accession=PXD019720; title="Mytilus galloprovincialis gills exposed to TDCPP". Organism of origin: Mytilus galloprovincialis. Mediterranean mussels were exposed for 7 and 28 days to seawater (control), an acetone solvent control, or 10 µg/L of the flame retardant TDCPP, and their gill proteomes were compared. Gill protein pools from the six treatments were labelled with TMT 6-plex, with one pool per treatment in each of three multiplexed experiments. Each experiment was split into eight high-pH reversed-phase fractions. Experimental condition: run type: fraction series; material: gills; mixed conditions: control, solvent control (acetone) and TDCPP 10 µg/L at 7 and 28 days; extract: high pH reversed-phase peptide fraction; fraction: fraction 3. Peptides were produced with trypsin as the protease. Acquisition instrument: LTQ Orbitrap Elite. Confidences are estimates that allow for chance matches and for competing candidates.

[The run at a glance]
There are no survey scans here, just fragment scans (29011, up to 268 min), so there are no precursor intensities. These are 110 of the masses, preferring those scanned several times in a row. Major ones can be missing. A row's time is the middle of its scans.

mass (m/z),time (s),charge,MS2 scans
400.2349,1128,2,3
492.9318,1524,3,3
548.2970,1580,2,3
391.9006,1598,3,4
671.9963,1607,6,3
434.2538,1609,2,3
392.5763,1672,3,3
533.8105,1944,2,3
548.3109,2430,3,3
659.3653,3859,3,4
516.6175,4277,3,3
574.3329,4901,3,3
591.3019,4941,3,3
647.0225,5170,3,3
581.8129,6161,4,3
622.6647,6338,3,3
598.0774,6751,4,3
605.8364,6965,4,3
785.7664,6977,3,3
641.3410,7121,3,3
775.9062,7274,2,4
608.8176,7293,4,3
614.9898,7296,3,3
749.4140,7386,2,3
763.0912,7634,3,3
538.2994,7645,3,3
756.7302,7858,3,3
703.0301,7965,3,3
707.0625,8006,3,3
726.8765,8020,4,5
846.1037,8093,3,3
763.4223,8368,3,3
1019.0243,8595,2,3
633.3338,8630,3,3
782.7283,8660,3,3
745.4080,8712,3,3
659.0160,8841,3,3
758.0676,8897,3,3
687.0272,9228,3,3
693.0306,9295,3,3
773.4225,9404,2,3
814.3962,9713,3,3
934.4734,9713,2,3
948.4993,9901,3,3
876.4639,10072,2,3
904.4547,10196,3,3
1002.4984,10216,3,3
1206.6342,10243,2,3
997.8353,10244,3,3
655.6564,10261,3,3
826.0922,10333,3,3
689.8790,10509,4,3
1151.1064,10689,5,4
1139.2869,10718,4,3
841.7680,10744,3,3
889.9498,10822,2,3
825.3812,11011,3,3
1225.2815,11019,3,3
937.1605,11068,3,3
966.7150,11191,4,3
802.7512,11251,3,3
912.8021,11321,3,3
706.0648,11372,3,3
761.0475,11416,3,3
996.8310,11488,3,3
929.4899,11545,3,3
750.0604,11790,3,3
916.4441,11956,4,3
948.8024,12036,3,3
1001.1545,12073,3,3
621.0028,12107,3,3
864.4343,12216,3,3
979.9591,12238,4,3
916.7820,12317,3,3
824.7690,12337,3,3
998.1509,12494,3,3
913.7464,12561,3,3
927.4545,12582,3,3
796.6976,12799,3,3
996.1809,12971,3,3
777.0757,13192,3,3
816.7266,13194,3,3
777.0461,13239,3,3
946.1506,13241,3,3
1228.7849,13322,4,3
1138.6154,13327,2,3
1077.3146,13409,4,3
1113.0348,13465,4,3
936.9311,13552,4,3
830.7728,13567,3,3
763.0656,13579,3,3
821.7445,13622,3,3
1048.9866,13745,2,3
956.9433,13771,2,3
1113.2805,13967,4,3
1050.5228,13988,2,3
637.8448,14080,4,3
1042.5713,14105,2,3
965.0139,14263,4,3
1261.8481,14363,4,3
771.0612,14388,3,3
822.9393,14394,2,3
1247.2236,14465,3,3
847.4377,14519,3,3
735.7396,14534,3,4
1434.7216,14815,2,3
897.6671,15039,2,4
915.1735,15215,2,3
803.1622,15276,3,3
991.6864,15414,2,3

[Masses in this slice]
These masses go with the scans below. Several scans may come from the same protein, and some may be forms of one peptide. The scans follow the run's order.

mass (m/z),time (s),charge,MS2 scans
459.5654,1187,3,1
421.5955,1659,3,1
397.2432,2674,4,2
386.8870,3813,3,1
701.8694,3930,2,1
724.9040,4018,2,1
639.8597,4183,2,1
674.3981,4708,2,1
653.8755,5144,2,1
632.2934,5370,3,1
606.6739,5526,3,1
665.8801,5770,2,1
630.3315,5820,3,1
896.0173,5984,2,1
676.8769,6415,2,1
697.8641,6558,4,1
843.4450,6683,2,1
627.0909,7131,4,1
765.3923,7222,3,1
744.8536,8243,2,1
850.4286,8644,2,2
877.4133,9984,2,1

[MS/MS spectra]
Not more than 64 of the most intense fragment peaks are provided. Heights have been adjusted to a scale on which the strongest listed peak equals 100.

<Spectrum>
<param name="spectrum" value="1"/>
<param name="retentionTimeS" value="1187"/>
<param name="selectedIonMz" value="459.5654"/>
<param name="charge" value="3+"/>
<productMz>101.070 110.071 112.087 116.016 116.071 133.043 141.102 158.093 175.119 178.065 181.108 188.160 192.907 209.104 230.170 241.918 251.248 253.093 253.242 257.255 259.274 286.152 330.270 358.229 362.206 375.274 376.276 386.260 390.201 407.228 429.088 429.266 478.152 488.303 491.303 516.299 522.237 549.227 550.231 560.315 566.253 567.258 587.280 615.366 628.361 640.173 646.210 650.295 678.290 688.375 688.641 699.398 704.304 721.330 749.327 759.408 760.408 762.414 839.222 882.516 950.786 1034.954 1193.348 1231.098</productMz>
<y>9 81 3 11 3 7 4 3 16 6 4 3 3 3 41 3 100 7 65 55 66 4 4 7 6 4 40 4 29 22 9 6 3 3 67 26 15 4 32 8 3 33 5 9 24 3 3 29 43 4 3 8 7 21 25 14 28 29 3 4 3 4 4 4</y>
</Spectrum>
Annotated peaks:
- 376.276: y1 +K(tmt)
- 491.303: y2 +D
- 628.361: y3 +H
- 699.398: y4 +A
- 390.201: b1 +(tmt)-C(cam)
- 550.231: b2 +C(cam)
- 678.290: b3 +Q
- 749.327: b4 +A
- 362.206: a1
- 522.237: a2
- 650.295: a3
- 721.330: a4
- 101.070: Imm-Q
- 110.071: Imm-H
- 133.043: Imm-C(cam)
- 230.170: intact tag
Best match: (tmt)-C(cam)C(cam)QAHDK(tmt) [high]
Protein: phospholipase A2 (AM593_07149, A0A3L5TWH9)

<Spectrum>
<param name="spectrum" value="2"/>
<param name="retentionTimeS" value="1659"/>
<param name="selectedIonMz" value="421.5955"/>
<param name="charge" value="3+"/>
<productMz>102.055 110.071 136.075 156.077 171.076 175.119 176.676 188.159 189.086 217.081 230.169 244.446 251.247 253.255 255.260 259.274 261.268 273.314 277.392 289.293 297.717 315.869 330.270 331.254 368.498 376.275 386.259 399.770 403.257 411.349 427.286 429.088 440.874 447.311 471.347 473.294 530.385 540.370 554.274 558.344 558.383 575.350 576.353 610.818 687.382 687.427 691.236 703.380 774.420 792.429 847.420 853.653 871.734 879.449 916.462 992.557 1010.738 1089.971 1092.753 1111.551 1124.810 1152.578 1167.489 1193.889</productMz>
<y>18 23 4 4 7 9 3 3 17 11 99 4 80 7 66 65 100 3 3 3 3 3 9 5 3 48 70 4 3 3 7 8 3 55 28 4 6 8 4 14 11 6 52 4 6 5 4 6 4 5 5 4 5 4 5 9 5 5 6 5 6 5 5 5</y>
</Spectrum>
Annotated peaks:
- 376.275: y1 +K(tmt)
- 447.311: y2 +A
- 576.353: y3 +E
- 792.429: y5 +SE
- 575.350: y6^2+ +K(tmt)
- 471.347: b2 +IK(tmt)
- 558.383: b3 +S
- 687.427: b4 +E
- 558.344: y3-H2O
- 687.382: y4-H2O
- 774.420: y5-H2O
- 540.370: b3-H2O
- 530.385: a3
- 703.380: internal K(tmt)SEE
- 102.055: Imm-E
- 230.169: intact tag
Best match: IK(tmt)SEEAK(tmt) [fairly high]
Protein: 40S ribosomal protein S4 (MGAL_10B081526, A0A8B6FLH7)

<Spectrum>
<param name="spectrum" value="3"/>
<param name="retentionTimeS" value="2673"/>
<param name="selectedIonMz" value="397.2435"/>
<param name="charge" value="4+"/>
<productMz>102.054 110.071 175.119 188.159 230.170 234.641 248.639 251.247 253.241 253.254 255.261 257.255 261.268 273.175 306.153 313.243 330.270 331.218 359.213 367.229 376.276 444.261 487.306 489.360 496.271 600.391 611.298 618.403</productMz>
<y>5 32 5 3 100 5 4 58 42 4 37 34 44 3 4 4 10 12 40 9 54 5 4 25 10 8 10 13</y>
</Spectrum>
Annotated peaks:
- 376.276: y1 +K(tmt)
- 489.360: y2 +L
- 618.403: y3 +E
- 359.213: b1 +(tmt)-E
- 496.271: b2 +H
- 248.639: b2^2+
- 611.298: b3 +D
- 306.153: b3^2+
- 600.391: y3-H2O
- 331.218: a1
- 102.054: Imm-E
- 110.071: Imm-H
- 230.170: intact tag
Best match: (tmt)-EHDK(tmt)ELK(tmt) [high]
Protein: U-box domain-containing protein (MGAL_10B000890, A0A8B6HT28)

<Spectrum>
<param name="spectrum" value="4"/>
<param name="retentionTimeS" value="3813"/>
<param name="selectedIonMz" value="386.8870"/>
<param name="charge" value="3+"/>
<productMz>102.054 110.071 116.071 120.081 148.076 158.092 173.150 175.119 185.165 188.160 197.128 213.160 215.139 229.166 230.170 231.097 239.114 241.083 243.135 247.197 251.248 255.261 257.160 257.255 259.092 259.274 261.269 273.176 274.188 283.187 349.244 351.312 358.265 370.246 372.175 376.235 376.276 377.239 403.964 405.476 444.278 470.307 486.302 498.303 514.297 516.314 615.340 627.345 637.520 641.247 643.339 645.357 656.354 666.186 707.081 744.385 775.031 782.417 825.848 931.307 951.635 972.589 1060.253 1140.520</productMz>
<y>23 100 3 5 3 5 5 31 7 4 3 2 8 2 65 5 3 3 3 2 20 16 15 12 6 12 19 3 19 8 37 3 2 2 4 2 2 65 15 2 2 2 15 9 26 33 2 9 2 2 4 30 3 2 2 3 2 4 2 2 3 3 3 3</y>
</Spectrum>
Annotated peaks:
- 175.119: y1 +R
- 274.188: y2 +V
- 516.314: y4 +EI
- 645.357: y5 +E
- 782.417: y6 +H
- 377.239: b1 +(tmt)-F
- 514.297: b2 +H
- 643.339: b3 +E
- 158.092: y1-NH3
- 257.160: y2-NH3
- 370.246: y3-NH3
- 498.303: y4-H2O
- 627.345: y5-H2O
- 349.244: a1
- 486.302: a2
- 615.340: a3
- 185.165: internal IV-CO
- 213.160: internal IV
- 215.139: internal EI-CO
- 231.097: internal EE-CO
- 241.083: internal EE-H2O
- 243.135: internal EI
- 259.092: internal EE
- 372.175: internal EEI
- 102.054: Imm-E
- 110.071: Imm-H
- 120.081: Imm-F
- 230.170: intact tag
Best match: (tmt)-FHEEIVR [high]
Protein: Dynein heavy chain, axonemal (MGAL_10B063052, A0A8B6HBF9)

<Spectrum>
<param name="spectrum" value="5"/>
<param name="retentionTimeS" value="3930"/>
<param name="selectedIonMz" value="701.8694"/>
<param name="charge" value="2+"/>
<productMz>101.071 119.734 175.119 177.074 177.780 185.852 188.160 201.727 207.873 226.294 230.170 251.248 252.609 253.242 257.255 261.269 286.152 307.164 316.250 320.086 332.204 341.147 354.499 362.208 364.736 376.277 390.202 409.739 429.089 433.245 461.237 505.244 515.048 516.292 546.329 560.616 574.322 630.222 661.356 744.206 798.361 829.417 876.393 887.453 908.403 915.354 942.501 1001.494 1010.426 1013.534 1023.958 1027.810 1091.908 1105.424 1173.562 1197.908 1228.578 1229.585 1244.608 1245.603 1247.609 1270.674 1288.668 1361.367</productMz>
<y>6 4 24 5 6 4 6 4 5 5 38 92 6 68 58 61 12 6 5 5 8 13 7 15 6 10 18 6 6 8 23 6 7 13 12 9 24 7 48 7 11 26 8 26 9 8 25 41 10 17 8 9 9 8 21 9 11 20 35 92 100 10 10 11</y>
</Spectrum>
Annotated peaks:
- 175.119: y1 +R
- 516.292: y4 +NVQ
- 829.417: y7 +SPE
- 942.501: y8 +I
- 1013.534: y9 +A
- 390.202: b1 +(tmt)-C(cam)
- 461.237: b2 +A
- 574.322: b3 +I
- 661.356: b4 +S
- 887.453: b6 +PE
- 1001.494: b7 +N
- 286.152: y2-NH3
- 362.208: a1
- 433.245: a2
- 546.329: a3
- 341.147: internal PEN
- 101.071: Imm-Q
- 230.170: intact tag
Best match: (tmt)-C(cam)AISPENVQR [high]
Protein: U-box domain-containing protein (MGAL_10B000890, A0A8B6HT28)

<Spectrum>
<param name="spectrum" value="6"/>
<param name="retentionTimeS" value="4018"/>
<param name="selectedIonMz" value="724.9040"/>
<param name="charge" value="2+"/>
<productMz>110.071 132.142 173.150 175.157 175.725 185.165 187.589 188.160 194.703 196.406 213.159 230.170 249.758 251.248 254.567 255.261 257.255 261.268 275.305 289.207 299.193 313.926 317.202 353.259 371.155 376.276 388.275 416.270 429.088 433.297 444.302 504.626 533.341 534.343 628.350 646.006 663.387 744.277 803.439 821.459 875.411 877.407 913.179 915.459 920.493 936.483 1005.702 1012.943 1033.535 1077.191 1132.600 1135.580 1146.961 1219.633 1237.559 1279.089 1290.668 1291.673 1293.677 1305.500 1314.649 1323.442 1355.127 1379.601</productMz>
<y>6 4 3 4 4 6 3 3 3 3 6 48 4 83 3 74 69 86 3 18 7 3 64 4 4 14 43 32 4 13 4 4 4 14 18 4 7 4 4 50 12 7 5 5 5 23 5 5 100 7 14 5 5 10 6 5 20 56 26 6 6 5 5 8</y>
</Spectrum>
Annotated peaks:
- 376.276: y1 +K(tmt)
- 433.297: y2 +G
- 534.343: y3 +T
- 663.387: y4 +E
- 821.459: y6 +GT
- 936.483: y7 +D
- 1033.535: y8 +P
- 1132.600: y9 +V
- 317.202: b1 +(tmt)-S
- 416.270: b2 +V
- 628.350: b4 +PD
- 915.459: b7 +GTE
- 803.439: y6-H2O
- 289.207: a1
- 388.275: a2
- 371.155: internal PDGT
- 230.170: intact tag
Best match: (tmt)-SVPDGTETGK(tmt) [high]
Protein: Phosphotransferase (MGAL_10B064361, A0A8B6EG96)

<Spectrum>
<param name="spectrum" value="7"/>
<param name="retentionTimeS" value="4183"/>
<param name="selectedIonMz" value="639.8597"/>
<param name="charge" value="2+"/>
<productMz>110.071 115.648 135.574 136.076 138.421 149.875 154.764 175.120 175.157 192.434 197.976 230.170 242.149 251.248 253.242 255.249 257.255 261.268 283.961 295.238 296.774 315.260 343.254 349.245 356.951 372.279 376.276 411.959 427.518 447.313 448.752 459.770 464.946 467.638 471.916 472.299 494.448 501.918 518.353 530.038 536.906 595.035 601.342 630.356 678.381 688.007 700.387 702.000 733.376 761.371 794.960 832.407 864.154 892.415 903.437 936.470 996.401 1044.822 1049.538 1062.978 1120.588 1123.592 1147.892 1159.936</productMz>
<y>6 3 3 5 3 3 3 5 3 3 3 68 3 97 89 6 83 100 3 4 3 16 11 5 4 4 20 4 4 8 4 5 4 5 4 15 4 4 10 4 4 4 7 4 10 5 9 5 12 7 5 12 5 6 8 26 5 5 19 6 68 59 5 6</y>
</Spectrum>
Annotated peaks:
- 376.276: y1 +K(tmt)
- 447.313: y2 +A
- 518.353: y3 +A
- 678.381: y4 +C(cam)
- 936.470: y6 +EE
- 343.254: b1 +(tmt)-I
- 472.299: b2 +E
- 601.342: b3 +E
- 761.371: b4 +C(cam)
- 832.407: b5 +A
- 903.437: b6 +A
- 315.260: a1
- 733.376: a4
- 230.170: intact tag
Best match: (tmt)-IEEC(cam)AAK(tmt) [high]
Protein: methylmalonyl-CoA mutase (MGAL_10B076692, A0A8B6HIH7)

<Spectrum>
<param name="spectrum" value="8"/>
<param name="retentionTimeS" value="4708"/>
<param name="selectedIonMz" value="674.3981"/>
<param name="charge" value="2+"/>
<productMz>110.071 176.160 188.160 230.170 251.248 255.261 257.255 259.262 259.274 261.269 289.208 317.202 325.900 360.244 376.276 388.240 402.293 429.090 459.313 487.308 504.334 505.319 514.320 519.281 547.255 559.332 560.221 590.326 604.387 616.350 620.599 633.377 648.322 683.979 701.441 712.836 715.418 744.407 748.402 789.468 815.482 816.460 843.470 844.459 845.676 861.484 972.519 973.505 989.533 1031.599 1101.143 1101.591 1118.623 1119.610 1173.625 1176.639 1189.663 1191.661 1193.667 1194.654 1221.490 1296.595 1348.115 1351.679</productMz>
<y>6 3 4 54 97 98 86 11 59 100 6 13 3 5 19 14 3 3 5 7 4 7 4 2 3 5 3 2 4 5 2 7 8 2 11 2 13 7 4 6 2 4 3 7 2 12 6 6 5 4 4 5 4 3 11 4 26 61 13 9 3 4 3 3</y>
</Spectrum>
Annotated peaks:
- 376.276: y1 +K(tmt)
- 505.319: y2 +E
- 604.387: y3 +V
- 789.468: y5 +GQ
- 1031.599: y7 +LE
- 317.202: b1 +(tmt)-S
- 559.332: b3 +LE
- 616.350: b4 +G
- 744.407: b5 +Q
- 843.470: b6 +V
- 972.519: b7 +E
- 487.308: y2-H2O
- 715.418: y4-NH3
- 289.208: a1
- 402.293: a2
- 815.482: a6
- 230.170: intact tag
Best match: (tmt)-SLEGQVEK(tmt) [fairly high]
Protein: Mitochondria-eating protein (MGAL_10B053791, A0A8B6GVA2)

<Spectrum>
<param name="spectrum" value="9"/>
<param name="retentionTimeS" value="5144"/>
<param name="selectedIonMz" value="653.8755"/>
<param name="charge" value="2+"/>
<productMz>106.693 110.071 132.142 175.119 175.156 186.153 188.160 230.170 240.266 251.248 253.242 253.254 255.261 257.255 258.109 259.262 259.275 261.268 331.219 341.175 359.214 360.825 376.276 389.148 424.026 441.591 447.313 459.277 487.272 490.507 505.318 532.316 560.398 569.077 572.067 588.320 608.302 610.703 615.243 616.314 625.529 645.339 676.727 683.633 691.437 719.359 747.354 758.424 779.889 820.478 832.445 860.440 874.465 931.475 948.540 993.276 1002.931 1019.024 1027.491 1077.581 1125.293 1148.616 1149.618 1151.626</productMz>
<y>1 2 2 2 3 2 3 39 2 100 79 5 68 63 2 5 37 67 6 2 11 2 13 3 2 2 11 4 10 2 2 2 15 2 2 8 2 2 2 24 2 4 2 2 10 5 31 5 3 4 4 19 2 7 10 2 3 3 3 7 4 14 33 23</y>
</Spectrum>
Annotated peaks:
- 376.276: y1 +K(tmt)
- 447.313: y2 +A
- 560.398: y3 +L
- 691.437: y4 +M
- 820.478: y5 +E
- 948.540: y6 +Q
- 359.214: b1 +(tmt)-E
- 487.272: b2 +Q
- 616.314: b3 +E
- 747.354: b4 +M
- 860.440: b5 +L
- 931.475: b6 +A
- 331.219: a1
- 459.277: a2
- 588.320: a3
- 719.359: a4
- 832.445: a5
- 389.148: internal QEM
- 230.170: intact tag
Best match: (tmt)-EQEMLAK(tmt) [high]
Protein: U-box domain-containing protein (MGAL_10B000890, A0A8B6HT28)

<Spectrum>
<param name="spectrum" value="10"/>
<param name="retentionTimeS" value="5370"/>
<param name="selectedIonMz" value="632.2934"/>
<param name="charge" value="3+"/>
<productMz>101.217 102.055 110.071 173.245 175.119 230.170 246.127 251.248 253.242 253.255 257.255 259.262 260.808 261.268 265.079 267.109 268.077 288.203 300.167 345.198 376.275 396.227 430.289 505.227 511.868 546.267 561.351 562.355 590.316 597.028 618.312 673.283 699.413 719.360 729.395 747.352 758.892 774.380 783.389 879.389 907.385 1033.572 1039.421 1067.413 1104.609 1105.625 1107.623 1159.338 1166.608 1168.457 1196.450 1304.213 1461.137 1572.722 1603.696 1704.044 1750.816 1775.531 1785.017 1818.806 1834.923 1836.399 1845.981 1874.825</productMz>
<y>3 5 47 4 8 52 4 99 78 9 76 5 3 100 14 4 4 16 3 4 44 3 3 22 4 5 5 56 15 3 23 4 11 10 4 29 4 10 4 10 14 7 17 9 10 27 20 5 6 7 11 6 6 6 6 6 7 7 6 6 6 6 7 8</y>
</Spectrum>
Annotated peaks:
- 376.275: y1 +K(tmt)
- 562.355: y2 +W
- 699.413: y3 +H
- 345.198: b1 +(tmt)-D
- 505.227: b2 +C(cam)
- 618.312: b3 +I
- 747.352: b4 +E
- 907.385: b5 +C(cam)
- 1067.413: b6 +C(cam)
- 1196.450: b7 +E
- 590.316: a3
- 719.360: a4
- 879.389: a5
- 1039.421: a6
- 1168.457: a7
- 102.055: Imm-E
- 110.071: Imm-H
- 230.170: intact tag
Best match: (tmt)-DC(cam)IEC(cam)C(cam)EHWK(tmt) [high]
Protein: Dynein heavy chain, axonemal (MGAL_10B063052, A0A8B6HBF9)

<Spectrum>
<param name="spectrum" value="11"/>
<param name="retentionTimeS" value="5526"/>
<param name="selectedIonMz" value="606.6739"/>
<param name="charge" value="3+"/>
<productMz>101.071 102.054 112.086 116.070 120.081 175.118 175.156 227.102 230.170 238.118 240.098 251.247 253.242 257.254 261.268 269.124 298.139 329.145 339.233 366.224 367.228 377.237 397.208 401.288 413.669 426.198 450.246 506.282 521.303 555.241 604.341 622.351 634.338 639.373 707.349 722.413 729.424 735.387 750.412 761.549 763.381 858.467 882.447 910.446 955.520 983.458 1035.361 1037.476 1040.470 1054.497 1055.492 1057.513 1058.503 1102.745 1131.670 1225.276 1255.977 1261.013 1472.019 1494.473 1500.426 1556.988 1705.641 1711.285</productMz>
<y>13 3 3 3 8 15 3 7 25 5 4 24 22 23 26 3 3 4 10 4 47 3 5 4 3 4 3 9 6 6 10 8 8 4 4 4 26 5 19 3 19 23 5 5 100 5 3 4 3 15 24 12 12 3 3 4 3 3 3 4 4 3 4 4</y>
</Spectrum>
Annotated peaks:
- 175.118: y1 +R
- 401.288: y3 +II
- 729.424: y6 +AQE
- 858.467: y7 +E
- 955.520: y8 +P
- 367.228: b1 +(tmt)-H
- 521.303: b3 +PG
- 622.351: b4 +T
- 750.412: b5 +Q
- 604.341: b4-H2O
- 339.233: a1
- 722.413: a5
- 227.102: internal PE
- 298.139: internal PEA
- 329.145: internal EAQ
- 426.198: internal PEAQ
- 555.241: internal PEAQE
- 101.071: Imm-Q
- 102.054: Imm-E
- 112.086: Imm-R-NH3
- 230.170: intact tag
Best match: (tmt)-HPGTQLPEAQEIIR [high]
Protein: Uncharacterized protein (MGAL_10B001404, A0A8B6CXQ1)

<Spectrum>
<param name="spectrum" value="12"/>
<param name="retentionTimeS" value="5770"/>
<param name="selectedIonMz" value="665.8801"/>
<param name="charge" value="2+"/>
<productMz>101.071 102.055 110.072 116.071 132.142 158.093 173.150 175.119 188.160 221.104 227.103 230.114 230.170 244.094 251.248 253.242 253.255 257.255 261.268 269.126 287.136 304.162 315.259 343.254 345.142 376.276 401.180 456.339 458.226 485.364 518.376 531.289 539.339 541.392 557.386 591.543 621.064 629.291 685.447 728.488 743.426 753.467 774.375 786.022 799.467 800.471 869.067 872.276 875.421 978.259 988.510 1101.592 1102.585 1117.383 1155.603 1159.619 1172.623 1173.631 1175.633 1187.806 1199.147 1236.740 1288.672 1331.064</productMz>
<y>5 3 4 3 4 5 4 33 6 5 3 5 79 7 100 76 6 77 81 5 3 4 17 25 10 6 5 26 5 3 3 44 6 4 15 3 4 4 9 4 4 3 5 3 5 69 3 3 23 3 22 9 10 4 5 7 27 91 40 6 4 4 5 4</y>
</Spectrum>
Annotated peaks:
- 175.119: y1 +R
- 304.162: y2 +E
- 531.289: y4 +IN
- 774.375: y6 +QD
- 875.421: y7 +T
- 988.510: y8 +I
- 343.254: b1 +(tmt)-L
- 456.339: b2 +I
- 557.386: b3 +T
- 685.447: b4 +Q
- 800.471: b5 +D
- 158.093: y1-NH3
- 287.136: y2-NH3
- 401.180: y3-NH3
- 629.291: y5-NH3
- 315.259: a1
- 345.142: internal TQD
- 458.226: internal ITQD
- 101.071: Imm-Q
- 102.055: Imm-E
- 230.170: intact tag
Best match: (tmt)-LITQDINER [high]
Protein: Dystonin (MGAL_10B005240, A0A8B6H9N8)

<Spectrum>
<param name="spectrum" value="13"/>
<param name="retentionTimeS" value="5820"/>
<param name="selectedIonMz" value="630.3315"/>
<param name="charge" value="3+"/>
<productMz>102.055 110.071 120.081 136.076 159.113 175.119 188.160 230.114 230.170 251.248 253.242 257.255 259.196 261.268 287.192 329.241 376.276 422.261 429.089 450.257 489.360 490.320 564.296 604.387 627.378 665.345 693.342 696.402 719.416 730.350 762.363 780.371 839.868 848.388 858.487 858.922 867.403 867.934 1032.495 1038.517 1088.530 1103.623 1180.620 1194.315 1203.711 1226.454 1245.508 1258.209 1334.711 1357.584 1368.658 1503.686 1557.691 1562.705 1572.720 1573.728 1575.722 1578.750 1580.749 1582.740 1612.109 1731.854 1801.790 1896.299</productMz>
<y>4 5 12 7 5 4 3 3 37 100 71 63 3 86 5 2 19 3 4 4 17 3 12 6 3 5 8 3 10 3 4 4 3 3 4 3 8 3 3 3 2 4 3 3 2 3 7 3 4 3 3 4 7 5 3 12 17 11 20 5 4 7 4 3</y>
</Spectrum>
Annotated peaks:
- 376.276: y1 +K(tmt)
- 489.360: y2 +L
- 604.387: y3 +D
- 719.416: y4 +D
- 287.192: b1 +(tmt)-G
- 450.257: b2 +Y
- 564.296: b3 +N
- 693.342: b4 +E
- 780.371: b5 +S
- 867.403: b6 +S
- 858.487: y5-NH3
- 762.363: b5-H2O
- 259.196: a1
- 422.261: a2
- 665.345: a4
- 102.055: Imm-E
- 120.081: Imm-F
- 136.076: Imm-Y
- 230.170: intact tag
Best match: (tmt)-GYNESSFRDDLK(tmt) [high]
Protein: Dynein heavy chain AAA module D4 domain-containing protein (MGAL_10B039395, A0A8B6DM98)

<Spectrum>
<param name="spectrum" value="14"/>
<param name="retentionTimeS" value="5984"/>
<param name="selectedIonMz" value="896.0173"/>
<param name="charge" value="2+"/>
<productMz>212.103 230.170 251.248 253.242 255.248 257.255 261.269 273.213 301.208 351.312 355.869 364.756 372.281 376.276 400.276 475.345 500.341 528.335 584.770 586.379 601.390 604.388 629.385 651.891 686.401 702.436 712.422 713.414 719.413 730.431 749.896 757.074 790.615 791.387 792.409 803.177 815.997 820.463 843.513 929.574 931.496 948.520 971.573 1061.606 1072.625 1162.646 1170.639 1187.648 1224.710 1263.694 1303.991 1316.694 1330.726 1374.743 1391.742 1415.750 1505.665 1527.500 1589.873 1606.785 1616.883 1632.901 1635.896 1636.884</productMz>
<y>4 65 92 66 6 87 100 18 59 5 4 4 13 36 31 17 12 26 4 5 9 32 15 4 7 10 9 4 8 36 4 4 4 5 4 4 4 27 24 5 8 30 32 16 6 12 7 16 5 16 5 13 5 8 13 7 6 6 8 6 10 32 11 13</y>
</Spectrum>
Annotated peaks:
- 376.276: y1 +K(tmt)
- 475.345: y2 +V
- 604.388: y3 +E
- 719.413: y4 +D
- 820.463: y5 +T
- 948.520: y6 +Q
- 1061.606: y7 +L
- 1162.646: y8 +T
- 1263.694: y9 +T
- 301.208: b1 +(tmt)-A
- 400.276: b2 +V
- 528.335: b3 +Q
- 629.385: b4 +T
- 730.431: b5 +T
- 843.513: b6 +L
- 971.573: b7 +Q
- 1072.625: b8 +T
- 1187.648: b9 +D
- 1316.694: b10 +E
- 1415.750: b11 +V
- 586.379: y3-H2O
- 931.496: y6-NH3
- 1374.743: y10-NH3
- 712.422: b5-H2O
- 273.213: a1
- 372.281: a2
- 500.341: a3
- 601.390: a4
- 702.436: a5
- 230.170: intact tag
Best match: (tmt)-AVQTTLQTDEVK(tmt) [high]
Protein: Band 7 domain-containing protein (MGAL_10B043190, A0A8B6GGD0)

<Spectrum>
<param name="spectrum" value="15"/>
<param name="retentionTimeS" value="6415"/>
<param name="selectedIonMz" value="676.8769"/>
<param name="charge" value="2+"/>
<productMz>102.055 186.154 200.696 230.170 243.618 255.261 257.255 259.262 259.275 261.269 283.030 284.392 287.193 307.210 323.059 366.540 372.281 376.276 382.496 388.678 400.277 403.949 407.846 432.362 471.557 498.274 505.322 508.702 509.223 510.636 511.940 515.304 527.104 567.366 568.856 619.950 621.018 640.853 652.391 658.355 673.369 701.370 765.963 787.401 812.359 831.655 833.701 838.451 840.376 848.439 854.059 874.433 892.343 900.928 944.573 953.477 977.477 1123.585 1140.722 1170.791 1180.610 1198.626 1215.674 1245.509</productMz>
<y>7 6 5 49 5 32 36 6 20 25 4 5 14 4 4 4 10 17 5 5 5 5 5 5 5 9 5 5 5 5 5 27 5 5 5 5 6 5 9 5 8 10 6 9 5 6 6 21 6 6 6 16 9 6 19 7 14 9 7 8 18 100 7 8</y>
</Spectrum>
Annotated peaks:
- 376.276: y1 +K(tmt)
- 505.322: y2 +E
- 652.391: y3 +F
- 838.451: y5 +GE
- 953.477: y6 +D
- 287.193: b1 +(tmt)-G
- 400.277: b2 +L
- 515.304: b3 +D
- 701.370: b5 +GE
- 848.439: b6 +F
- 977.477: b7 +E
- 372.281: a2
- 673.369: a5
- 102.055: Imm-E
- 230.170: intact tag
Best match: (tmt)-GLDGEFEK(tmt) [high]
Protein: ATP synthase F0 subunit 8 (A0A6C0SHV8)

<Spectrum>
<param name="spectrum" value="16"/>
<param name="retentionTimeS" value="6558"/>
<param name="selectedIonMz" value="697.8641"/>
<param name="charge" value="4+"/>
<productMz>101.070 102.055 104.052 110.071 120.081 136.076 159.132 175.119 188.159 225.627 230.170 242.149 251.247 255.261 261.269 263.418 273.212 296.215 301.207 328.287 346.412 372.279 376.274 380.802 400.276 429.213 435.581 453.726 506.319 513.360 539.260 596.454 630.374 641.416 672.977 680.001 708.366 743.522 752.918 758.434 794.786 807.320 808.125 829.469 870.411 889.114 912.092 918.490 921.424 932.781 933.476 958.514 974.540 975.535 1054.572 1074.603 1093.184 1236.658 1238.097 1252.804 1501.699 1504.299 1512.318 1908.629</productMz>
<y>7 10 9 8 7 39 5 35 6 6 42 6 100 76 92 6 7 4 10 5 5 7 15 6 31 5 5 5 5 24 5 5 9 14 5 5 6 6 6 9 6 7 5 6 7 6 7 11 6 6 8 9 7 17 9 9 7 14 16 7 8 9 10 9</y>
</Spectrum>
Annotated peaks:
- 175.119: y1 +R
- 975.535: y6
- 1074.603: y7 +V
- 301.207: b1 +(tmt)-A
- 400.276: b2 +V
- 513.360: b3 +I
- 641.416: b4 +Q
- 630.374: y3-NH3
- 758.434: y4-NH3
- 829.469: y5-NH3
- 958.514: y6-NH3
- 273.212: a1
- 372.279: a2
- 101.070: Imm-Q
- 102.055: Imm-E
- 104.052: Imm-M
- 136.076: Imm-Y
- 230.170: intact tag
Best match: (tmt)-AVIQYRDDETMYVEAQK(tmt)DR [fairly high]
Protein: Arp2/3 complex 34 kDa subunit (MGAL_10B049048, A0A8B6CTE1)

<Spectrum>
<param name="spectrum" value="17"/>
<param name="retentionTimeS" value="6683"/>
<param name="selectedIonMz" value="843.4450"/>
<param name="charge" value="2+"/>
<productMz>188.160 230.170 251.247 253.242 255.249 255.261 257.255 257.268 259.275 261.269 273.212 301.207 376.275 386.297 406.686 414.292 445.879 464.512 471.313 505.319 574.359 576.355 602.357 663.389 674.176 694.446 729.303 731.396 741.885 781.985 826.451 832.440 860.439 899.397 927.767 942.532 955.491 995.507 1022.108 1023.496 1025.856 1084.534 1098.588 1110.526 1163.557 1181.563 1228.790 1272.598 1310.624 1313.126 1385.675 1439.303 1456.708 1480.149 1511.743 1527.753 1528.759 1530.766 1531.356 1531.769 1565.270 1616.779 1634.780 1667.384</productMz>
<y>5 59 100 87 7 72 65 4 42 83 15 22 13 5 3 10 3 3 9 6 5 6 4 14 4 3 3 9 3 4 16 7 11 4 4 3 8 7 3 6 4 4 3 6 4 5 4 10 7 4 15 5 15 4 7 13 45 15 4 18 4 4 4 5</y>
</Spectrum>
Annotated peaks:
- 376.275: y1 +K(tmt)
- 505.319: y2 +E
- 576.355: y3 +A
- 663.389: y4 +S
- 826.451: y5 +Y
- 955.491: y6 +E
- 1084.534: y7 +E
- 1272.598: y9 +GM
- 1385.675: y10 +L
- 301.207: b1 +(tmt)-A
- 414.292: b2 +L
- 471.313: b3 +G
- 602.357: b4 +M
- 731.396: b5 +E
- 860.439: b6 +E
- 1023.496: b7 +Y
- 1110.526: b8 +S
- 1181.563: b9 +A
- 1310.624: b10 +E
- 1163.557: b9-H2O
- 273.212: a1
- 386.297: a2
- 574.359: a4
- 832.440: a6
- 995.507: a7
- 230.170: intact tag
Best match: (tmt)-ALGMEEYSAEK(tmt) [high]
Protein: U-box domain-containing protein (MGAL_10B000890, A0A8B6HT28)

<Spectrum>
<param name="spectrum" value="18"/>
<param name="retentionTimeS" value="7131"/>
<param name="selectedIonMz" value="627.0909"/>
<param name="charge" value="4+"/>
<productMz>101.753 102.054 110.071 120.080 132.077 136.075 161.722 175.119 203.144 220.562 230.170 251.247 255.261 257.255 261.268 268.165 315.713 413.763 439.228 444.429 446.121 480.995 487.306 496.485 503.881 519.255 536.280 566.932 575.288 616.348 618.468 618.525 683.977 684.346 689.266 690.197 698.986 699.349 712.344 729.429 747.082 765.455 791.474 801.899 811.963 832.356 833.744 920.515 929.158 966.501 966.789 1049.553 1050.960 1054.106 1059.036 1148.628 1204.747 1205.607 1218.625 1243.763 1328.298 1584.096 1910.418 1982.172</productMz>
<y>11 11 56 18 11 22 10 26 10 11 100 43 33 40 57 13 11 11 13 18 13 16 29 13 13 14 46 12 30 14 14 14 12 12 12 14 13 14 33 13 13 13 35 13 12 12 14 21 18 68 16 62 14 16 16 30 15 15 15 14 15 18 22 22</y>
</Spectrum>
Annotated peaks:
- 175.119: y1 +R
- 439.228: y3 +YT
- 536.280: y4 +P
- 699.349: y5 +Y
- 966.501: y8 +PGL
- 575.288: b3 +(tmt)-DTE
- 712.344: b4 +H
- 519.255: y4-NH3
- 684.346: a4
- 268.165: internal LPG
- 616.348: internal EK(tmt)E
- 729.429: internal EK(tmt)EL
- 102.054: Imm-E
- 110.071: Imm-H
- 136.075: Imm-Y
- 230.170: intact tag
Best match: (tmt)-DTEHVEK(tmt)ELPGLYPYTR [fairly high]
Protein: methylmalonyl-CoA mutase (MGAL_10B076692, A0A8B6HIH7)

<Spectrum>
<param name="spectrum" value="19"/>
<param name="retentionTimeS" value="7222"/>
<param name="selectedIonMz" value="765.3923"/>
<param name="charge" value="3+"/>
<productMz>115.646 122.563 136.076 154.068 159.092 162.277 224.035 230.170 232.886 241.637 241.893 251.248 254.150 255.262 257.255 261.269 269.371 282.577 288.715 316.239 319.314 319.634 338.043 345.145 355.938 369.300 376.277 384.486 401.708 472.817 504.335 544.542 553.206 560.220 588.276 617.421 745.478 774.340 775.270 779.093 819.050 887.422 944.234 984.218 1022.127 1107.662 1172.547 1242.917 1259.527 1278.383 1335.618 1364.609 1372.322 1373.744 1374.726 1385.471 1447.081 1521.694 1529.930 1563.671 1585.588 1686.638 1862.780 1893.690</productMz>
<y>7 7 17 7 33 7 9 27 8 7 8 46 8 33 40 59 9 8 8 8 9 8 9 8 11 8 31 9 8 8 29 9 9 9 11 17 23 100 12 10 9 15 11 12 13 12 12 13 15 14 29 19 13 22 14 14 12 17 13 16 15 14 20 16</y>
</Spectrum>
Annotated peaks:
- 376.277: y1 +K(tmt)
- 504.335: y2 +Q
- 617.421: y3 +I
- 745.478: y4 +Q
- 588.276: b5
- 774.340: b7 +AD
- 887.422: b8 +L
- 136.076: Imm-Y
- 159.092: Imm-W
- 230.170: intact tag
Best match: RSETNADLPSEYWQIQK(tmt) [fairly high]
Protein: U-box domain-containing protein (MGAL_10B000890, A0A8B6HT28)

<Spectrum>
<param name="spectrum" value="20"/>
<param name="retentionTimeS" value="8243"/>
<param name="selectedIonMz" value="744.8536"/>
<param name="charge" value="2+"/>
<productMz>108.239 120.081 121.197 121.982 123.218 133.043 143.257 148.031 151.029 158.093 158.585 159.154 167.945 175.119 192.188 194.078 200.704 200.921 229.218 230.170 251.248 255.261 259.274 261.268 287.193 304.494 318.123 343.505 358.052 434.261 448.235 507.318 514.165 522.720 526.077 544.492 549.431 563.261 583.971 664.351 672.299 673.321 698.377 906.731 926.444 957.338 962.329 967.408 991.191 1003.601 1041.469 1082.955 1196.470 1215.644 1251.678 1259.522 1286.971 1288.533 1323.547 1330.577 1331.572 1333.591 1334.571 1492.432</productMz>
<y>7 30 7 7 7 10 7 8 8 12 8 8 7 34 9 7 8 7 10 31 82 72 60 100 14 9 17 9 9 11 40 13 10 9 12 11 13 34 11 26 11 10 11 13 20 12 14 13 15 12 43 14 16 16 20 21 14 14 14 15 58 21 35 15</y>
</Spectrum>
Annotated peaks:
- 175.119: y1 +R
- 448.235: y3 +LC(cam)
- 563.261: y4 +D
- 287.193: b1 +(tmt)-G
- 434.261: b2 +F
- 664.351: b4 +TE
- 926.444: b6 +FD
- 1041.469: b7 +D
- 158.093: y1-NH3
- 318.123: y2-NH3
- 507.318: a3
- 120.081: Imm-F
- 133.043: Imm-C(cam)
- 230.170: intact tag
Best match: (tmt)-GFTEFDDLC(cam)R [fairly high]
Protein: Disease resistance R13L4/SHOC-2-like LRR domain-containing protein (MGAL_10B045860, A0A8B6G6Q8)

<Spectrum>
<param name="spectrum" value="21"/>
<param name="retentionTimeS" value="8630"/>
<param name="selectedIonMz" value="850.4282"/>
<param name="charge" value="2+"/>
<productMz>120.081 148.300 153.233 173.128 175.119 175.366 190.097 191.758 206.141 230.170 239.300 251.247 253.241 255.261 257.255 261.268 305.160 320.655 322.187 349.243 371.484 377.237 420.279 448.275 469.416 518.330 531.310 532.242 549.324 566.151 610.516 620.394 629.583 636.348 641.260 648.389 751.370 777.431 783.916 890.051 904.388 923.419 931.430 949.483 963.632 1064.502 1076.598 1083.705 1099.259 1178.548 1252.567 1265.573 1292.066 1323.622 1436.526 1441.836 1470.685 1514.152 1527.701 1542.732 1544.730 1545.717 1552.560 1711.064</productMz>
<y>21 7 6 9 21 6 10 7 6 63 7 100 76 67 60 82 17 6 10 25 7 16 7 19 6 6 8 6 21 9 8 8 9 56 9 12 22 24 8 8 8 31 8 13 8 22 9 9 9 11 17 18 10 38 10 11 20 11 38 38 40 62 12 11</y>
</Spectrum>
Annotated peaks:
- 175.119: y1 +R
- 322.187: y2 +F
- 636.348: y5 +NSI
- 751.370: y6 +D
- 923.419: y8 +GD
- 1252.567: y11 +TVE
- 1323.622: y12 +A
- 377.237: b1 +(tmt)-F
- 448.275: b2 +A
- 549.324: b3 +T
- 648.389: b4 +V
- 777.431: b5 +E
- 949.483: b7 +GD
- 1064.502: b8 +D
- 1178.548: b9 +N
- 1265.573: b10 +S
- 305.160: y2-NH3
- 531.310: b3-H2O
- 349.243: a1
- 420.279: a2
- 620.394: a4
- 120.081: Imm-F
- 230.170: intact tag
Best match: (tmt)-FATVEGDDNSIFR [high]
Protein: U-box domain-containing protein (MGAL_10B000890, A0A8B6HT28)

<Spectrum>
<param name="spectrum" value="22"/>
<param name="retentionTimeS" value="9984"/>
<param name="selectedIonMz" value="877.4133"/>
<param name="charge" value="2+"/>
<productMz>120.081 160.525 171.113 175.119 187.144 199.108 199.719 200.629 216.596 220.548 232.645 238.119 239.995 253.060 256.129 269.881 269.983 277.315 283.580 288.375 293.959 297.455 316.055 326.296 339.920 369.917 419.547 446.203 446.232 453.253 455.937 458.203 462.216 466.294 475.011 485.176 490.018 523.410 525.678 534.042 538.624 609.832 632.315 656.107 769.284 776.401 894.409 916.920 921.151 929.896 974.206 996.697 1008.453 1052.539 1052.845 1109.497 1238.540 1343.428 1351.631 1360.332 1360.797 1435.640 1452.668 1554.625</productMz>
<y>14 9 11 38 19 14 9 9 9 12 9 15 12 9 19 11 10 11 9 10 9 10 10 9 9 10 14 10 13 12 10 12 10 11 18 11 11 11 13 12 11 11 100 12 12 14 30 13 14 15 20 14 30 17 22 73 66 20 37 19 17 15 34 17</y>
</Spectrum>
Annotated peaks: none
Best match: none found

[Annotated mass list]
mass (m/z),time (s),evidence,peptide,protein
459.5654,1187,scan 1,(tmt)-C(cam)C(cam)QAHDK(tmt),phospholipase A2 (A0A3L5TWH9)
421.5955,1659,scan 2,IK(tmt)SEEAK(tmt),40S ribosomal protein S4 (A0A8B6FLH7)
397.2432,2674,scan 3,(tmt)-EHDK(tmt)ELK(tmt),U-box domain-containing protein (A0A8B6HT28)
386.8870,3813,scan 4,(tmt)-FHEEIVR,"Dynein heavy chain, axonemal (A0A8B6HBF9)"
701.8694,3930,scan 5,(tmt)-C(cam)AISPENVQR,U-box domain-containing protein (A0A8B6HT28)
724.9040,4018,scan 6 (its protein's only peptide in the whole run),(tmt)-SVPDGTETGK(tmt),Phosphotransferase (A0A8B6EG96) (rests on one peptide)
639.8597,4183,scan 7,(tmt)-IEEC(cam)AAK(tmt),methylmalonyl-CoA mutase (A0A8B6HIH7)
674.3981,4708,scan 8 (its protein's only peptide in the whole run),(tmt)-SLEGQVEK(tmt),Mitochondria-eating protein (A0A8B6GVA2) (rests on one peptide)
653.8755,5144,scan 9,(tmt)-EQEMLAK(tmt),U-box domain-containing protein (A0A8B6HT28)
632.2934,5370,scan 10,(tmt)-DC(cam)IEC(cam)C(cam)EHWK(tmt),"Dynein heavy chain, axonemal (A0A8B6HBF9)"
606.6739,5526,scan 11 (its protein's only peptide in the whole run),(tmt)-HPGTQLPEAQEIIR,Uncharacterized protein (A0A8B6CXQ1) (rests on one peptide)
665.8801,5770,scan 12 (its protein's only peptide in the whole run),(tmt)-LITQDINER,Dystonin (A0A8B6H9N8) (rests on one peptide)
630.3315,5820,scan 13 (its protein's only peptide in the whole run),(tmt)-GYNESSFRDDLK(tmt),Dynein heavy chain AAA module D4 domain-containing protein (A0A8B6DM98) (rests on one peptide)
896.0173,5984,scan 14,(tmt)-AVQTTLQTDEVK(tmt),Band 7 domain-containing protein (A0A8B6GGD0)
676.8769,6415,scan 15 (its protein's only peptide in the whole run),(tmt)-GLDGEFEK(tmt),ATP synthase F0 subunit 8 (A0A6C0SHV8) (rests on one peptide)
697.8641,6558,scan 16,(tmt)-AVIQYRDDETMYVEAQK(tmt)DR,Arp2/3 complex 34 kDa subunit (A0A8B6CTE1)
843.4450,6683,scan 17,(tmt)-ALGMEEYSAEK(tmt),U-box domain-containing protein (A0A8B6HT28)
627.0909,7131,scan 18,(tmt)-DTEHVEK(tmt)ELPGLYPYTR,methylmalonyl-CoA mutase (A0A8B6HIH7)
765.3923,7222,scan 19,RSETNADLPSEYWQIQK(tmt),U-box domain-containing protein (A0A8B6HT28)
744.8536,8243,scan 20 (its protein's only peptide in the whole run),(tmt)-GFTEFDDLC(cam)R,Disease resistance R13L4/SHOC-2-like LRR domain-containing protein (A0A8B6G6Q8) (rests on one peptide)
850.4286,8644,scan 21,(tmt)-FATVEGDDNSIFR,U-box domain-containing protein (A0A8B6HT28)
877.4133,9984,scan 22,unassigned,-

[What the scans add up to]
- Scans 3, 5, 9, 17, 19 and 21: 6 peptides of U-box domain-containing protein (MGAL_10B000890, A0A8B6HT28). These scans cover residues 148-160, 168-174, 408-418, 464-480, 570-576 and 763-772 of its 1065 residues.
- Scans 4 and 10: 2 peptides of Dynein heavy chain, axonemal (MGAL_10B063052, A0A8B6HBF9). These scans cover residues 447-456 and 902-908 of its 2006 residues.
- Scans 7 and 18: 2 peptides of methylmalonyl-CoA mutase (MGAL_10B076692, A0A8B6HIH7). These scans cover residues 72-88 and 463-469 of its 746 residues.